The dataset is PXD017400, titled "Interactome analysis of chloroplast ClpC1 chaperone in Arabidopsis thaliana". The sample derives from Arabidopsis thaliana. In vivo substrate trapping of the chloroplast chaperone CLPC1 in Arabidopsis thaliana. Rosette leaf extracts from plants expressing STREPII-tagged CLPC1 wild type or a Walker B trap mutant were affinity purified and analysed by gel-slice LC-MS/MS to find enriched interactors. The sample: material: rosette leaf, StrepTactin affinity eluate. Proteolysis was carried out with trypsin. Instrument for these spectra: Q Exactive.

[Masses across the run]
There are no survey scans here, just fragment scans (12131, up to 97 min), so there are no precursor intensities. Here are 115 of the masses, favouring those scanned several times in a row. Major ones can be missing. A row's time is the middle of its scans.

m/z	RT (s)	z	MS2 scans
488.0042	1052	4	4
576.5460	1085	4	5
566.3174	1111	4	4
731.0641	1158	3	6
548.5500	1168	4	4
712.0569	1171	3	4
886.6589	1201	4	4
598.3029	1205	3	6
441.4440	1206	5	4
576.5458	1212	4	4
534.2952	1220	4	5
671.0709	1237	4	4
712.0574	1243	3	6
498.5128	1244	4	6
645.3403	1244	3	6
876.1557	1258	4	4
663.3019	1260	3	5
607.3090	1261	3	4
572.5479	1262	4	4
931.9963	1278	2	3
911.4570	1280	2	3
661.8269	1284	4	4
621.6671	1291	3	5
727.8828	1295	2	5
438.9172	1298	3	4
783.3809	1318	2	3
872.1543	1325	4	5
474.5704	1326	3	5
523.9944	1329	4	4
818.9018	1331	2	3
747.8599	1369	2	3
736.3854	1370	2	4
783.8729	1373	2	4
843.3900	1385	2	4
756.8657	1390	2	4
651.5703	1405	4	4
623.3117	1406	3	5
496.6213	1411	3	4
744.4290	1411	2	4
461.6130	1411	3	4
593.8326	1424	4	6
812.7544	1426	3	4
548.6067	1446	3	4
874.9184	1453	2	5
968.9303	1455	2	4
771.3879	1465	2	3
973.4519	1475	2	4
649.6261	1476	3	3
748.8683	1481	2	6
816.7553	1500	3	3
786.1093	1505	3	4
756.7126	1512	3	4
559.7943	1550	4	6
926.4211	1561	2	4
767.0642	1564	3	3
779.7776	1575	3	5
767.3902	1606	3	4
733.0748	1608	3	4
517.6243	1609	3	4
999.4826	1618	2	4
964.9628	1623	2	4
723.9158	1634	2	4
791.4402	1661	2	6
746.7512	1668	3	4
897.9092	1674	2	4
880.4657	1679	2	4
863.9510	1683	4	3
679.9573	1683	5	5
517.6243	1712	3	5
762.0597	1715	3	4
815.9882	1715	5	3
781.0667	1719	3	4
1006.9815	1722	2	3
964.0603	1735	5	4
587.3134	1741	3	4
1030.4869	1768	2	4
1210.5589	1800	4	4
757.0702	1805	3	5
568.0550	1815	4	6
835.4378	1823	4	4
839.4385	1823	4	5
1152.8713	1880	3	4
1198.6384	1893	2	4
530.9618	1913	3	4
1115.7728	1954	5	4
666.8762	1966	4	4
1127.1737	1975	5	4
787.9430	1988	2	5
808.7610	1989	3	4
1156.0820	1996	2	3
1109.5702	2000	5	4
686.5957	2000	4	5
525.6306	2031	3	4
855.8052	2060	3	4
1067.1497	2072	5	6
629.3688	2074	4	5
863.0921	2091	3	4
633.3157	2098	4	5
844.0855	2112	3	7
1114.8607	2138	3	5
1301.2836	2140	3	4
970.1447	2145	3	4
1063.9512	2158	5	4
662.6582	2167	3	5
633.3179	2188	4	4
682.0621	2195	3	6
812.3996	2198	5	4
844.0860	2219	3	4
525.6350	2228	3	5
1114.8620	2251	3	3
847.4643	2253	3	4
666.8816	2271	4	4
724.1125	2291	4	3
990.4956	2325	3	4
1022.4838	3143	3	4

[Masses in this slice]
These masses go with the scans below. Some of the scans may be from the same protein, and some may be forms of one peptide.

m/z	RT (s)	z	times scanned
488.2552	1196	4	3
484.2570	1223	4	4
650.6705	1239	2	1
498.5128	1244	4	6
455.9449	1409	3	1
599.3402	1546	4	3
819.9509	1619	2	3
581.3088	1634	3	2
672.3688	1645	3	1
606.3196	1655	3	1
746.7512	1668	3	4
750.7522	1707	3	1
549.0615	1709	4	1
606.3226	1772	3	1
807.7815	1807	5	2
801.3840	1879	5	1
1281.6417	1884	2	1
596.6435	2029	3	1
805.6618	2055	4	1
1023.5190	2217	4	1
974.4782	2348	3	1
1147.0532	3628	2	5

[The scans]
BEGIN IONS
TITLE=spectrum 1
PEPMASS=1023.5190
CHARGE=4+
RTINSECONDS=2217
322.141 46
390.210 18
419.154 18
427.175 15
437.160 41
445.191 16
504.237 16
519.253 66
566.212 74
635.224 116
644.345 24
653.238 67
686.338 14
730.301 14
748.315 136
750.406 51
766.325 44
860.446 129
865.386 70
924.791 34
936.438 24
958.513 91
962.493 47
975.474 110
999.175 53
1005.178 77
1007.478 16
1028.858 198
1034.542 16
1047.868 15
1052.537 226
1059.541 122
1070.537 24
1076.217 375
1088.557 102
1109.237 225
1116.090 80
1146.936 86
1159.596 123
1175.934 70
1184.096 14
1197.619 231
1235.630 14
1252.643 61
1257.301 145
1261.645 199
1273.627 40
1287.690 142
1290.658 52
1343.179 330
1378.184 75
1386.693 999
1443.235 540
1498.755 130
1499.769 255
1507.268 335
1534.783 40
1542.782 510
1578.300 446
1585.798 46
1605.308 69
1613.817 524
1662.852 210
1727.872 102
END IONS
Ion assignments: y4+ 390.210, y5+ 519.253, y8+ 860.446, y9+ 975.474, y10+ 1088.557, y11+ 1159.596, y12+ 1287.690, y12++ 644.345, y14+ 1499.769, y17++ 958.513, y19++ 1059.541, y20++ 1116.090, y21++ 1197.619, y22++ 1261.645, y23++ 1343.179, y24++ 1386.693, y24+++ 924.791, y25++ 1443.235, y25+++ 962.493, y26++ 1507.268, y26+++ 1005.178, y27++ 1542.782, y27+++ 1028.858, y28++ 1578.300, y28+++ 1052.537, y29++ 1613.817, y29+++ 1076.217, y30+++ 1109.237, y31+++ 1146.936, y32+++ 1175.934, y34+++ 1257.301, b2+ 322.141, b4+ 566.212, b5+ 653.238, b6+ 766.325, b7+ 865.386, b8+ 936.438, y10-H2O+ 1070.537, y22-H2O++ 1252.643, y24-NH3++ 1378.184, y26-NH3++ 1498.755, y29-NH3++ 1605.308, b3-H2O+ 419.154, b5-H2O+ 635.224, b6-H2O+ 748.315, DESL internal 445.191
Proposed sequence: (+57.02)-YTDESLVAAAQLSYQYISDRFLPDKAIDLIDEAGSR
Certainty: toss-up
Competing matches: none
Source protein: Chaperone protein ClpC1, chloroplastic (CLPC1, Q9FI56), if the peptide is right

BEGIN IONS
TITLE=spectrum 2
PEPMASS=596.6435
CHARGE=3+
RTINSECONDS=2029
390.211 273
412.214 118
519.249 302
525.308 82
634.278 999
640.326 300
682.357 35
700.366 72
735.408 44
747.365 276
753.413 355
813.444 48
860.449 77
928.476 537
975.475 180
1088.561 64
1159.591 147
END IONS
Ion assignments: y4+ 390.211, y5+ 519.249, y6+ 634.278, y7+ 747.365, y8+ 860.449, y9+ 975.475, y10+ 1088.561, y11+ 1159.591, b6+ 700.366, b7+ 813.444, b8+ 928.476, b6-H2O+ 682.357, PDKAID internal 640.326
Proposed sequence: (+27.99)-FLPDKAIDLIDEAGSR
Certainty: very likely
Competing matches: none
Source protein: Chaperone protein ClpC1, chloroplastic (CLPC1, Q9FI56) (or a close relative)

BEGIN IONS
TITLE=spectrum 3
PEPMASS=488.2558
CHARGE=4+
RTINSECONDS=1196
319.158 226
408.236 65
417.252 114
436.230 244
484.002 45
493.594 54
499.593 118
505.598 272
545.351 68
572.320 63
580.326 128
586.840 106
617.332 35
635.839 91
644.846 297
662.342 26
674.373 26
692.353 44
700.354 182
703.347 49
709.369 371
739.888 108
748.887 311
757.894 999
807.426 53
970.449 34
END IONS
Ion assignments: nothing assigned
Proposed sequence: unassigned

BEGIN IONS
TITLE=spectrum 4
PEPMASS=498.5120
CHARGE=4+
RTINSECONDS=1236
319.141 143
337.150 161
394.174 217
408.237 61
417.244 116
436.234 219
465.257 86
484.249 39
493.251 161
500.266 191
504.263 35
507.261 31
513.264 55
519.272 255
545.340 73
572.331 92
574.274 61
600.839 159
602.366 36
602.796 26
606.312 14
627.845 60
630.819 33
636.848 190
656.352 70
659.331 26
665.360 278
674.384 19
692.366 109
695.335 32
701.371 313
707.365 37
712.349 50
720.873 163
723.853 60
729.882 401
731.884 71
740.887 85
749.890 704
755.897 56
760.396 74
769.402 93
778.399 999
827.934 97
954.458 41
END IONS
Ion assignments: y3+ 417.244, y4+ 545.340, y5+ 674.384, y9++ 600.839, y10++ 665.360, y11++ 729.882, y12+++ 519.272, y13++ 827.934, b4+ 436.234, b11++ 659.331, b12++ 723.853, b15+++ 606.312, y10-H2O++ 656.352, y11-H2O++ 720.873, y12-H2O++ 769.402, a4+ 408.237
Proposed sequence: HAQVPEEARE(+57.02)LEKELR
Certainty: long shot
Competing matches: HAQVPEE(+57.02)ARELEKELR [long shot]; (+57.02)-HAQVPEEARELEKELR [long shot]; HAQVPE(+57.02)EARELEKELR [long shot]
Too few site-determining ions to place the modification firmly.
Source protein: Chaperone protein ClpC1, chloroplastic (CLPC1, Q9FI56), if the peptide is right

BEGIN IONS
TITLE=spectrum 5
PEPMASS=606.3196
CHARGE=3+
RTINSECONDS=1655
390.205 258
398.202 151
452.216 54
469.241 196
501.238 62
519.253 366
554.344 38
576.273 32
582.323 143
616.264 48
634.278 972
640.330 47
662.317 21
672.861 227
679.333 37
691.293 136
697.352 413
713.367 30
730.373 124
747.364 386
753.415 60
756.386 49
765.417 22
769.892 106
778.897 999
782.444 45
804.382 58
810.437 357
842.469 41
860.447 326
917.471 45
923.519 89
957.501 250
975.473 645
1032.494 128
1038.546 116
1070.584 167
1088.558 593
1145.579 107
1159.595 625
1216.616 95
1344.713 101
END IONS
Relative to scan 2, this peptide measures about 29.03 Da heavier. The peaks in common include scan 2's y4+, y5+, y6+, y7+, y8+, y9+, y10+ and y11+. Shifted by that mass: that scan's b7+ to 842.469, b8+ to 957.501.
Ion assignments: y4+ 390.205, y5+ 519.253, y6+ 634.278, y7+ 747.364, y8+ 860.447, y9+ 975.473, y10+ 1088.558, y11+ 1159.595, y12+ 1344.713, y12++ 672.861, y13++ 730.373, y14++ 778.897, b7+ 842.469, b8+ 957.501, b9+ 1070.584, y5-H2O+ 501.238, y6-H2O+ 616.264, b14-NH3++ 769.892, PDK(+57.02) internal 398.202, PDK(+57.02)A internal 469.241, PDK(+57.02)AI internal 582.323, PDK(+57.02)AID internal 697.352
Proposed sequence: FLPDK(+57.02)AIDLIDEAGSR
Certainty: likely
Competing matches: none
Source protein: Chaperone protein ClpC1, chloroplastic (CLPC1, Q9FI56) (or a close relative), if the peptide is right

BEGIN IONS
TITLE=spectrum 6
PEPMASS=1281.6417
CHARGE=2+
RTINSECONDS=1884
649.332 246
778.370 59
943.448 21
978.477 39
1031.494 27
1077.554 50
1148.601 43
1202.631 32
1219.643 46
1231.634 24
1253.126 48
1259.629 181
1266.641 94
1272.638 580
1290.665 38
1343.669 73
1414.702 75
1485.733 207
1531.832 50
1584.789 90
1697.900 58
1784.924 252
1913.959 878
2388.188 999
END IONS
Ion assignments: y8+ 1031.494, y10+ 1272.638, y11+ 1343.669, y12+ 1414.702, y13+ 1485.733, y14+ 1584.789, y15+ 1697.900, y16+ 1784.924, y17+ 1913.959, b5+ 649.332, b6+ 778.370, b8+ 978.477, b9+ 1077.554, b10+ 1148.601, b11+ 1219.643, b12+ 1290.665, b14+ 1531.832, b21+ 2388.188
Proposed sequence: LRYTDESLVAAAQLSYQYISDR
Certainty: very likely
Competing matches: none
Source protein: Chaperone protein ClpC1, chloroplastic (CLPC1, Q9FI56)

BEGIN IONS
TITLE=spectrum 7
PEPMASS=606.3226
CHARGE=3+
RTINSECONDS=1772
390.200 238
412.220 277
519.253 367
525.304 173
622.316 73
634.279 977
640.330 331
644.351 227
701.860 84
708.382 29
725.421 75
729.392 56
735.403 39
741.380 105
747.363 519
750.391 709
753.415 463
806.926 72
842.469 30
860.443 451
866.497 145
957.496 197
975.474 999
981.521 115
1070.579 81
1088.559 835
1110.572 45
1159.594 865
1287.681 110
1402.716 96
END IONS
Compared with scan 2, this peptide measures about 29.04 Da heavier. Shared peaks include that scan's y5+, y6+, y7+, y8+, y9+, y10+ and y11+. Moved by the same mass: scan 2's b6+ to 729.392, b7+ to 842.469, b8+ to 957.496.
Ion assignments: y5+ 519.253, y6+ 634.279, y7+ 747.363, y8+ 860.443, y9+ 975.474, y10+ 1088.559, y11+ 1159.594, y12+ 1287.681, y12++ 644.351, y13+ 1402.716, y13++ 701.860, y14++ 750.391, y15++ 806.926, b6+ 729.392, b7+ 842.469, b8+ 957.496, b9+ 1070.579, b13-NH3++ 741.380, PDKA internal 412.220, PDKAI internal 525.304, PDKAID internal 640.330
Proposed sequence: (+57.02)-FLPDKAIDLIDEAGSR
Certainty: very likely
Competing matches: none
Source protein: Chaperone protein ClpC1, chloroplastic (CLPC1, Q9FI56) (or a close relative)

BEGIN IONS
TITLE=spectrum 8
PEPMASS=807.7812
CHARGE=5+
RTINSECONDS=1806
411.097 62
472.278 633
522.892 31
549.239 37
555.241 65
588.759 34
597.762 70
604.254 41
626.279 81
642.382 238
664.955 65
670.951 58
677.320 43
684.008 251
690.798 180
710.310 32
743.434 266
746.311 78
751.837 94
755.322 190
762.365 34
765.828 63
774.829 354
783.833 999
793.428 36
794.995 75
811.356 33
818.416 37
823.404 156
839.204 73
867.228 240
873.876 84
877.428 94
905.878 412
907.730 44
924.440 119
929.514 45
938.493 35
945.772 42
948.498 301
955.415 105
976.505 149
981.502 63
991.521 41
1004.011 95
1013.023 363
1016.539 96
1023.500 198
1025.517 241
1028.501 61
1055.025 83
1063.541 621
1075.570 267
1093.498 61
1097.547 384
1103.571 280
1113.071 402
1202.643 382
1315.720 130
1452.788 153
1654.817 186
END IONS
Ion assignments: y4+ 472.278, y6+ 642.382, y7+ 743.434, y8+ 929.514, y9+ 1016.539, y10+ 1103.571, y11+ 1202.643, y12+ 1315.720, y13+ 1452.788, y17++ 948.498, y18++ 1013.023, y19++ 1063.541, y20++ 1113.071, b5+ 549.239, b6+ 677.320, b10+ 1093.498, b11++ 597.762, b12++ 626.279, b13++ 690.798, b14++ 755.322, b15++ 783.833, b15+++ 522.892, b16+++ 555.241, b17++ 905.878, b17+++ 604.254, b18++ 955.415, b19+++ 670.951, y18-H2O++ 1004.011, y19-NH3++ 1055.025, b11-H2O++ 588.759, b14-H2O++ 746.311, b15-H2O++ 774.829
Proposed sequence: GKEM(+15.99)SKAESETGEEGPM(+15.99)VTESDIQHIVSSWTGIPVEK
Certainty: near certain
Competing matches: none
Source protein: Chaperone protein ClpC1, chloroplastic (CLPC1, Q9FI56)

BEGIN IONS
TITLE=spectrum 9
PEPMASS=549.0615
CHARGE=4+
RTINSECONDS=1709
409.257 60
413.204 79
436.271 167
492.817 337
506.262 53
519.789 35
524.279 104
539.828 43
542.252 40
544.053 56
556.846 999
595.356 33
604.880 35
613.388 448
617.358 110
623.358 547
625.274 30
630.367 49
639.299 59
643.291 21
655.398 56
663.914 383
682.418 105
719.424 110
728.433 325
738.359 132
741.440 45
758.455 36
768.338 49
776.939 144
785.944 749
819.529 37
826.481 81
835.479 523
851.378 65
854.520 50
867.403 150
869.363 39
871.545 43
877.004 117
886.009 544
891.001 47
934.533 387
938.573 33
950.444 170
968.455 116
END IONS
Ion assignments: y5+ 630.367, y6+ 758.455, y7+ 871.545, y7++ 436.271, y8++ 492.817, y9++ 556.846, y10++ 613.388, y10+++ 409.257, y11++ 663.914, y12++ 728.433, y13++ 785.944, y14++ 835.479, y15++ 886.009, y16++ 934.533, y16+++ 623.358, b5+ 524.279, b7+ 738.359, b8+ 867.403, b9+ 968.455, y6-NH3+ 741.440, y7-NH3+ 854.520, y10-NH3++ 604.880, y11-NH3++ 655.398, y12-H2O++ 719.424, y13-H2O++ 776.939, y14-H2O++ 826.481, y15-H2O++ 877.004, b5-H2O+ 506.262, b9-H2O+ 950.444, PTVD internal 413.204, PEPTVD internal 639.299, PTVDET internal 643.291
Proposed sequence: VPEPTVDETIQILKGLRER
Certainty: near certain
Competing matches: none
Source protein: Chaperone protein ClpC1, chloroplastic (CLPC1, Q9FI56)

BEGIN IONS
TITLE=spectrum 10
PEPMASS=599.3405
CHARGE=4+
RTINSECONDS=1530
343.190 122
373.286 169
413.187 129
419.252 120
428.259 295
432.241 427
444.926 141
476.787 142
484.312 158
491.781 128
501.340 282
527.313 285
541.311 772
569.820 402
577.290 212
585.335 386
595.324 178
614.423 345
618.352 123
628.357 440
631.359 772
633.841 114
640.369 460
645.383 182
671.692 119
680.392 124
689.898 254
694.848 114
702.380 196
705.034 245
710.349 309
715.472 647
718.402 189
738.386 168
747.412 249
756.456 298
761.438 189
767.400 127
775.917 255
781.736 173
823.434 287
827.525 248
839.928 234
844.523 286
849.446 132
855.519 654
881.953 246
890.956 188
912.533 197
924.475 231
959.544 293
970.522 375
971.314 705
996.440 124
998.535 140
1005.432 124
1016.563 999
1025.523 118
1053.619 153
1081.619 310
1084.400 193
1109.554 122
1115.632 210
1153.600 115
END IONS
Ion assignments: y3+ 373.286, y4+ 501.340, y5+ 614.423, y6+ 715.472, y7+ 844.523, y8+ 1016.563, y9+ 1115.632, b3+ 432.241, b5+ 628.357, b6+ 756.456, b7+ 855.519, b7++ 428.259, b8++ 476.787, b9+ 1081.619, b9++ 541.311, b11++ 640.369, b12++ 689.898, b13++ 775.917, b15++ 890.956, y4-NH3+ 484.312, b7-H2O++ 419.252, b11-H2O++ 631.359, b13-NH3++ 767.400, b15-H2O++ 881.953, a7+ 827.525, a9+ 1053.619
Proposed sequence: RFQPVKVPEPTVD(+57.02)ETIQILK
Certainty: toss-up
Competing matches: RFQPVKVPEPTVDE(+57.02)TIQILK [long shot]
Too few site-determining ions to place the modification firmly.
Source protein: Chaperone protein ClpC1, chloroplastic (CLPC1, Q9FI56), if the peptide is right

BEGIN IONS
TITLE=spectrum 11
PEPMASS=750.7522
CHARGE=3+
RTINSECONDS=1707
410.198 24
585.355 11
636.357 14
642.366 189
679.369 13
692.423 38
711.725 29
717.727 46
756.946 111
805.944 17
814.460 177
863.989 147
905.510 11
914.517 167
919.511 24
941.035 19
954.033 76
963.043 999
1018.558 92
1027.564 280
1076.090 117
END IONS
Compared with scan 9, the neutral mass is about 57.02 Da heavier. Moved by the same mass, divided by the ion's charge: scan 9's y9++ to 585.355, y11++ to 692.423, y12++ to 756.946, y13++ to 814.460, y14++ to 863.989.
Ion assignments: y9++ 585.355, y11++ 692.423, y12++ 756.946, y13++ 814.460, y14++ 863.989, y15++ 914.517, y16++ 963.043, y16+++ 642.366, y17++ 1027.564, y18++ 1076.090, y18+++ 717.727, y13-NH3++ 805.944, y15-H2O++ 905.510, y16-H2O++ 954.033, y17-H2O++ 1018.558
Proposed sequence: VPEPTVDETIQILK(+57.02)GLRER
Certainty: toss-up
Competing matches: VPEPTVDETIQILKGLRE(+57.02)R [long shot]
Too few site-determining ions to place the modification firmly.
Source protein: Chaperone protein ClpC1, chloroplastic (CLPC1, Q9FI56), if the peptide is right

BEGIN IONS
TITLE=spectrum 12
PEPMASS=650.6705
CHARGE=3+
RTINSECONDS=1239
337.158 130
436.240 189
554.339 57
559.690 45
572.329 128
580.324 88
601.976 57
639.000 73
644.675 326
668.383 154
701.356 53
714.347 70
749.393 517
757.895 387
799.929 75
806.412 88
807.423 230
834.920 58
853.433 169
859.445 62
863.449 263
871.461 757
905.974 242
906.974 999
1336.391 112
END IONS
Ion assignments: y9++ 572.329, y11++ 701.356, y12++ 757.895, y13++ 807.423, y14++ 871.461, y15++ 906.974, b3+ 337.158, y12-NH3++ 749.393, prec-H2O+++ 644.675
Proposed sequence: HAQVP(+15.99)EEARELEKELR
Certainty: long shot
Competing matches: none
Source protein: Chaperone protein ClpC1, chloroplastic (CLPC1, Q9FI56), if the peptide is right

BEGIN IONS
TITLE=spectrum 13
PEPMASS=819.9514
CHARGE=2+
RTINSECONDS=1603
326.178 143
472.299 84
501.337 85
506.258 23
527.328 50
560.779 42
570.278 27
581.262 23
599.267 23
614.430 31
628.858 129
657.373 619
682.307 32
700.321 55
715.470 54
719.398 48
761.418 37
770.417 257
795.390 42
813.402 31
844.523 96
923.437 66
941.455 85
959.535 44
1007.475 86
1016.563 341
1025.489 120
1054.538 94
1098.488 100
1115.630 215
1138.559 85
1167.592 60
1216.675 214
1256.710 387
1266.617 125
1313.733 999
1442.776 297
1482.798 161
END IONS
Ion assignments: y4+ 501.337, y5+ 614.430, y6+ 715.470, y7+ 844.523, y8+ 1016.563, y9+ 1115.630, y10+ 1216.675, y11+ 1313.733, y11++ 657.373, y12+ 1442.776, y13++ 770.417, b7+ 795.390, b9+ 1025.489, b10+ 1138.559, b11+ 1266.617, y13-H2O++ 761.418, b5-H2O+ 506.258, b9-H2O+ 1007.475, PTVD(+57.02)E internal 599.267
Proposed sequence: VPEPTVD(+57.02)ETIQILK
Certainty: likely
Competing matches: none
Source protein: Chaperone protein ClpC1, chloroplastic (CLPC1, Q9FI56), if the peptide is right

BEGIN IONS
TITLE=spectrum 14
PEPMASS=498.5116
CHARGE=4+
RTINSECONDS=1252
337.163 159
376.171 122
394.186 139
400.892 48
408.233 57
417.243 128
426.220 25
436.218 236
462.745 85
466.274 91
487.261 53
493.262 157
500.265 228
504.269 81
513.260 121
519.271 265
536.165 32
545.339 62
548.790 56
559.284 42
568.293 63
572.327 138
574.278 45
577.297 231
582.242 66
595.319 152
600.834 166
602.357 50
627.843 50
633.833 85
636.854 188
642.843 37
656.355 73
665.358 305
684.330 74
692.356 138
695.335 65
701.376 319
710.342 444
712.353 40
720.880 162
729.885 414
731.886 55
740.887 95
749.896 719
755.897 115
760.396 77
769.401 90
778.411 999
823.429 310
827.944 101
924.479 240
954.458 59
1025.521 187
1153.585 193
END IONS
Ion assignments: y3+ 417.243, y4+ 602.357, y7++ 487.261, y9++ 600.834, y9+++ 400.892, y10++ 665.358, y11++ 729.885, y12++ 778.411, y12+++ 519.271, y13++ 827.944, b3+ 337.163, b10++ 574.278, b12++ 695.335, y10-H2O++ 656.355, y11-H2O++ 720.880, y12-H2O++ 769.401
Proposed sequence: HAQVPEEARELEK(+57.02)ELR
Certainty: toss-up
Competing matches: HAQVPEEARELE(+57.02)KELR [long shot]
Too few site-determining ions to place the modification firmly.
Source protein: Chaperone protein ClpC1, chloroplastic (CLPC1, Q9FI56), if the peptide is right

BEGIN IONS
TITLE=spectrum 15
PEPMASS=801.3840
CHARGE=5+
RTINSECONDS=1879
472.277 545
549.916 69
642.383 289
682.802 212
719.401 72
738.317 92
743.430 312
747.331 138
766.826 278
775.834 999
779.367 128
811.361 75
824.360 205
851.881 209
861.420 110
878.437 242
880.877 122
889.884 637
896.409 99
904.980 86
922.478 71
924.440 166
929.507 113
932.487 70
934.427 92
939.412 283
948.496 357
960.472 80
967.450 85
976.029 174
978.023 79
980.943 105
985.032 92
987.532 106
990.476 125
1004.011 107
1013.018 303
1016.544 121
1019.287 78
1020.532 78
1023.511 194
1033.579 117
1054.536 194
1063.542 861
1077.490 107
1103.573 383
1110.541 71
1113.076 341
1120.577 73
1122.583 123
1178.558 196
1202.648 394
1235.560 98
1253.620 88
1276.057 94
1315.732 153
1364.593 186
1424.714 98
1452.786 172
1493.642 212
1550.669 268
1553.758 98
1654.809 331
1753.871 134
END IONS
Relative to scan 8, this peptide measures about 31.99 Da lighter. The peaks in common include scan 8's y10+, y11+, y12+, y13+, y17++, y18++, y19++ and y20++. Moved by the same mass, divided by the ion's charge: scan 8's b17++ to 889.884, b18++ to 939.412.
Ion assignments: y4+ 472.277, y6+ 642.383, y7+ 743.430, y8+ 929.507, y9+ 1016.544, y10+ 1103.573, y11+ 1202.648, y12+ 1315.732, y13+ 1452.786, y16++ 904.980, y17++ 948.496, y18++ 1013.018, y19++ 1063.542, y20++ 1113.076, b8+ 861.420, b10+ 1077.490, b12+ 1235.560, b13+ 1364.593, b13++ 682.802, b14+ 1493.642, b14++ 747.331, b15+ 1550.669, b15++ 775.834, b16++ 824.360, b16+++ 549.916, b17++ 889.884, b18++ 939.412, b24++ 1276.057, b26+++ 934.427, b27+++ 967.450, y18-H2O++ 1004.011, y19-H2O++ 1054.536, b14-H2O++ 738.317, b15-H2O++ 766.826, b17-H2O++ 880.877, b19-H2O++ 980.943
Proposed sequence: GKEMSKAESETGEEGPMVTESDIQHIVSSWTGIPVEK
Certainty: near certain
Competing matches: none
Source protein: Chaperone protein ClpC1, chloroplastic (CLPC1, Q9FI56)

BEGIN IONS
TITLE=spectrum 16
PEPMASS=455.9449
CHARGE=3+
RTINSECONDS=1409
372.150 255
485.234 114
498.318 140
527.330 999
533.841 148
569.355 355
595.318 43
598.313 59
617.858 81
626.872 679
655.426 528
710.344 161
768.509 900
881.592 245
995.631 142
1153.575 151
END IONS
Ion assignments: y5+ 527.330, y6+ 655.426, y7+ 768.509, y8+ 881.592, y9+ 995.631, y9++ 498.318, y10++ 533.841, y11++ 569.355, y12++ 626.872, b5+ 485.234, b6+ 598.313, y12-H2O++ 617.858, DAAN internal 372.150
Proposed sequence: IDAANILKPALAR
Certainty: near certain
Competing matches: none
Source protein: Chaperone protein ClpC1, chloroplastic (CLPC1, Q9FI56) (or a close relative)

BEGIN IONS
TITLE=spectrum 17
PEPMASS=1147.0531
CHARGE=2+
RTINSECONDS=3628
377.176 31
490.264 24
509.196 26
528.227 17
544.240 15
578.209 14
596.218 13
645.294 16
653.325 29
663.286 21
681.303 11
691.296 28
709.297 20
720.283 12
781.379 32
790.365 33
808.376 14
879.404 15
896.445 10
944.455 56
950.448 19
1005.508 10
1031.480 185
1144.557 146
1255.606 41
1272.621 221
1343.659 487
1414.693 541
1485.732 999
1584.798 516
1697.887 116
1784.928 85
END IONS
Relative to scan 6, the neutral mass is about 269.18 Da lighter. Recurring here: that scan's y8+, y10+, y11+, y12+, y13+, y14+, y15+ and y16+. Moved by the same mass: that scan's b6+ to 509.196 (b4+ here), b8+ to 709.297 (b6+ here), b9+ to 808.376 (b7+ here), b10+ to 879.404 (b8+ here), b11+ to 950.448 (b9+ here).
Ion assignments: y3+ 377.176, y4+ 490.264, y5+ 653.325, y6+ 781.379, y7+ 944.455, y8+ 1031.480, y9+ 1144.557, y10+ 1272.621, y11+ 1343.659, y12+ 1414.693, y13+ 1485.732, y14+ 1584.798, y15+ 1697.887, y16+ 1784.928, b4+ 509.196, b5+ 596.218, b6+ 709.297, b7+ 808.376, b8+ 879.404, b9+ 950.448, y10-NH3+ 1255.606, b5-H2O+ 578.209, b6-H2O+ 691.296, b7-H2O+ 790.365
Proposed sequence: YTDESLVAAAQLSYQYISDR
Certainty: near certain
Competing matches: none
Source protein: Chaperone protein ClpC1, chloroplastic (CLPC1, Q9FI56)

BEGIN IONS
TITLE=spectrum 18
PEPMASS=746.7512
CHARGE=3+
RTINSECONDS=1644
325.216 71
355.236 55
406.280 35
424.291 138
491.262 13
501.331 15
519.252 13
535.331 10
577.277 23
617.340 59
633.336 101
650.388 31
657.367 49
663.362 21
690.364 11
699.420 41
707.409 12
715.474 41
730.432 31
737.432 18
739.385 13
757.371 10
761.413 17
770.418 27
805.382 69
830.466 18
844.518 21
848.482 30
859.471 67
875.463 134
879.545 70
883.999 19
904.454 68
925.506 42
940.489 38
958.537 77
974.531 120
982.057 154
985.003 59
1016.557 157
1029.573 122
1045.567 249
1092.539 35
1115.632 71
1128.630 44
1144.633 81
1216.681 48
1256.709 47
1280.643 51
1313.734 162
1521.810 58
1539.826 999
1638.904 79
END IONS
Ion assignments: y4+ 501.331, y6+ 715.474, y7+ 844.518, y8+ 1016.557, y9+ 1115.632, y10+ 1216.681, y11+ 1313.734, y11++ 657.367, y13+ 1539.826, y13++ 770.418, y14+ 1638.904, y15++ 883.999, y17++ 982.057, b6+ 699.420, b8+ 925.506, y13-H2O+ 1521.810, y13-H2O++ 761.413, IQI internal 355.236, PVKV internal 424.291, PVKVPE internal 650.388
Proposed sequence: FQPVKVPEPTVD(+57.02)ETIQILK
Certainty: likely
Competing matches: FQPVKVPEPTVDE(+57.02)TIQILK [long shot]
Too few site-determining ions to place the modification firmly.
Source protein: Chaperone protein ClpC1, chloroplastic (CLPC1, Q9FI56)

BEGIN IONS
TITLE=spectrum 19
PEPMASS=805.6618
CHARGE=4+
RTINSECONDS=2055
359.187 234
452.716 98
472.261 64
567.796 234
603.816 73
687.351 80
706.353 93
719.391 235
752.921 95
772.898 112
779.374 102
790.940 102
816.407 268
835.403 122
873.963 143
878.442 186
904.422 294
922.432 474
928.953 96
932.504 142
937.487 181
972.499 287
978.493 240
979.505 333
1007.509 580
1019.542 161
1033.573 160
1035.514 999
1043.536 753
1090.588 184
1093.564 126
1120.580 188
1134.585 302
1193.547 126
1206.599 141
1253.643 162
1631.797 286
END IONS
Ion assignments: y3+ 359.187, y9+ 1090.588, y10+ 1253.643, y12++ 772.898, y13+ 1631.797, y13++ 816.407, y16++ 972.499, y18++ 1043.536, b5+ 706.353, b6+ 835.403, b7+ 922.432, b8+ 1035.514, b9+ 1134.585, b9++ 567.796, b3-H2O+ 472.261, b7-H2O+ 904.422, b7-H2O++ 452.716
Proposed sequence: (+57.02)-LRYTDESLVAAAQLSYQYISDRFLPDK
Certainty: long shot
Competing matches: LRYTD(+57.02)ESLVAAAQLSYQYISDRFLPDK [long shot]
Too few site-determining ions to place the modification firmly.
Source protein: Chaperone protein ClpC1, chloroplastic (CLPC1, Q9FI56), if the peptide is right

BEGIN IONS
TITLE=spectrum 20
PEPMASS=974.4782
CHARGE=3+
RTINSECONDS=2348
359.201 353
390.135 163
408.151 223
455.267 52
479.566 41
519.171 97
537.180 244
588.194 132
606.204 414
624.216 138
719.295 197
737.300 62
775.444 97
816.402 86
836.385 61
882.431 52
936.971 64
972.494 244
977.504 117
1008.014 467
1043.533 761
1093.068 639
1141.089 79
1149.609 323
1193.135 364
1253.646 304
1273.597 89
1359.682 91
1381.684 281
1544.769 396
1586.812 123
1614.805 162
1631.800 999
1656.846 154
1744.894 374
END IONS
Ion assignments: y6+ 775.444, y8+ 977.504, y10+ 1253.646, y12+ 1544.769, y13+ 1631.800, y13++ 816.402, y14+ 1744.894, y15++ 936.971, y16++ 972.494, y17++ 1008.014, y18++ 1043.533, y19++ 1093.068, y20++ 1149.609, y21++ 1193.135, b4+ 537.180, b5+ 624.216, b6+ 737.300, y20-NH3++ 1141.089, b3-H2O+ 390.135, b4-H2O+ 519.171, b5-H2O+ 606.204, b6-H2O+ 719.295, b12-NH3+ 1273.597
Proposed sequence: (+27.99)-YTDESLVAAAQLSYQYISDRFLPDK
Certainty: very likely
Competing matches: none
Source protein: Chaperone protein ClpC1, chloroplastic (CLPC1, Q9FI56)

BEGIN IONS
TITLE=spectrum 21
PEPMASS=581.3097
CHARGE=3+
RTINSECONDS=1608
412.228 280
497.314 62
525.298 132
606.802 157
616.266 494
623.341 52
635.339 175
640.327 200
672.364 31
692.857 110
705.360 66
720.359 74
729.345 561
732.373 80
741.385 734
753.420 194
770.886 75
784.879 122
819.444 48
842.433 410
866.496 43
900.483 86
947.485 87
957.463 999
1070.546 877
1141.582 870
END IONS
Ion assignments: y6+ 616.266, y7+ 729.345, y8+ 842.433, y9+ 957.463, y10+ 1070.546, y11+ 1141.582, y12++ 635.339, y13++ 692.857, y14++ 741.385, b6+ 672.364, b8+ 900.483, b14-NH3++ 732.373, PDKAID internal 640.327
Proposed sequence: FLPDKAIDLID(-18.01)EAGSR
Certainty: toss-up
Competing matches: FLPDKAIDLIDE(-18.01)AGSR [long shot]; FLPDKAIDLIDEAGS(-18.01)R [long shot]
Too few site-determining ions to place the modification firmly.
Source protein: Chaperone protein ClpC1, chloroplastic (CLPC1, Q9FI56) (or a close relative)

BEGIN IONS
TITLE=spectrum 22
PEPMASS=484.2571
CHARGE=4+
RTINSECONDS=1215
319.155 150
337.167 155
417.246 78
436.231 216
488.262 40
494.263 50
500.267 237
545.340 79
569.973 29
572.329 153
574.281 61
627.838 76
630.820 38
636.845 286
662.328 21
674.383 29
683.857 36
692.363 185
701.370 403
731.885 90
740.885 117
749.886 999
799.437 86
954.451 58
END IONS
Ion assignments: y3+ 417.246, y4+ 545.340, y5+ 674.383, y9++ 572.329, y10++ 636.845, y11++ 701.370, y12+++ 500.267, y13++ 799.437, b4+ 436.231, b6+ 662.328, b10++ 574.281, b11++ 630.820, y10-H2O++ 627.838, y11-H2O++ 692.363, y12-H2O++ 740.885, b3-H2O+ 319.155
Proposed sequence: HAQVPEEARELEKELR
Certainty: near certain
Competing matches: none
Source protein: Chaperone protein ClpC1, chloroplastic (CLPC1, Q9FI56)

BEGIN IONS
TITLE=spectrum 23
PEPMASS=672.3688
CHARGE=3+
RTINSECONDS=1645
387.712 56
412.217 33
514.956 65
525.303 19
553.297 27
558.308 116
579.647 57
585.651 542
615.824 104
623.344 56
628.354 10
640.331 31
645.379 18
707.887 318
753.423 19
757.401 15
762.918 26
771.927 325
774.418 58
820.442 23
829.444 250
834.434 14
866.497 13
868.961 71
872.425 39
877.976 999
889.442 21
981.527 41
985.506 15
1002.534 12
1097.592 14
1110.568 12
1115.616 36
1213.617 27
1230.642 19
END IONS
Ion assignments: y6+ 645.379, y7+ 774.418, y7++ 387.712, y8+ 889.442, y9+ 1002.534, y10+ 1115.616, y10++ 558.308, y11+ 1230.642, y11++ 615.824, y13++ 707.887, y14++ 771.927, y15++ 829.444, y15+++ 553.297, y16++ 877.976, y16+++ 585.651, y17+++ 623.344, y6-NH3+ 628.354, y7-NH3+ 757.401, y8-NH3+ 872.425, y9-NH3+ 985.506, y10-H2O+ 1097.592, y11-NH3+ 1213.617, y14-H2O++ 762.918, y15-H2O++ 820.442, y16-H2O++ 868.961, PDKA internal 412.217, PDKAI internal 525.303, PDKAID internal 640.331
Proposed sequence: FLPDKAIDLIDEAGSRVR
Certainty: near certain
Competing matches: none
Source protein: Chaperone protein ClpC1, chloroplastic (CLPC1, Q9FI56) (or a close relative)

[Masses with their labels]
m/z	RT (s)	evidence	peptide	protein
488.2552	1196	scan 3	not assigned	-
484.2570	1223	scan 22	HAQVPEEARELEKELR	CLPC1
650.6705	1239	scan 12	HAQVP(+15.99)EEARELEKELR (only a guess)	CLPC1, if the peptide is right
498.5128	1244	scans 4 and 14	HAQVPEEARELEK(+57.02)ELR (uncertain)	CLPC1, if the peptide is right
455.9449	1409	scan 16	IDAANILKPALAR	CLPC1 (or a close relative)
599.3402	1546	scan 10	RFQPVKVPEPTVD(+57.02)ETIQILK (uncertain)	CLPC1, if the peptide is right
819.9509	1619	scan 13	VPEPTVD(+57.02)ETIQILK (uncertain)	CLPC1, if the peptide is right
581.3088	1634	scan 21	FLPDKAIDLID(-18.01)EAGSR (site uncertain)	CLPC1 (or a close relative)
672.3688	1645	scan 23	FLPDKAIDLIDEAGSRVR	CLPC1 (or a close relative)
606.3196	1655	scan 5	FLPDK(+57.02)AIDLIDEAGSR (uncertain)	CLPC1 (or a close relative), if the peptide is right
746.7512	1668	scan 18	FQPVKVPEPTVD(+57.02)ETIQILK (site uncertain)	CLPC1
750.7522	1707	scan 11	VPEPTVDETIQILK(+57.02)GLRER (uncertain)	CLPC1, if the peptide is right
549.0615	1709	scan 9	VPEPTVDETIQILKGLRER	CLPC1
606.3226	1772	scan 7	(+57.02)-FLPDKAIDLIDEAGSR	CLPC1 (or a close relative)
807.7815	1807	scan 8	GKEM(+15.99)SKAESETGEEGPM(+15.99)VTESDIQHIVSSWTGIPVEK	CLPC1
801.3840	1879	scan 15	GKEMSKAESETGEEGPMVTESDIQHIVSSWTGIPVEK	CLPC1
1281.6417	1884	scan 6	LRYTDESLVAAAQLSYQYISDR	CLPC1
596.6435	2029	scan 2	(+27.99)-FLPDKAIDLIDEAGSR	CLPC1 (or a close relative)
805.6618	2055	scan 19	(+57.02)-LRYTDESLVAAAQLSYQYISDRFLPDK (only a guess)	CLPC1, if the peptide is right
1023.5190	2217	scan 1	(+57.02)-YTDESLVAAAQLSYQYISDRFLPDKAIDLIDEAGSR (only a guess)	CLPC1, if the peptide is right
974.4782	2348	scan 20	(+27.99)-YTDESLVAAAQLSYQYISDRFLPDK	CLPC1
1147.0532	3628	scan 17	YTDESLVAAAQLSYQYISDR	CLPC1

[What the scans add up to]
- Scans 2, 6, 7, 8, 9, 15, 16, 17, 18, 20, 21, 22 and 23: 10 peptides of Chaperone protein ClpC1, chloroplastic (CLPC1, Q9FI56). These scans cover residues 388-400, 428-451, 458-497, 500-515 and 554-590 of its 929 residues. 3 of the peptides could also come from a close relative. Scans 1, 4, 5, 10, 11, 12, 13, 14 and 19 may belong here too.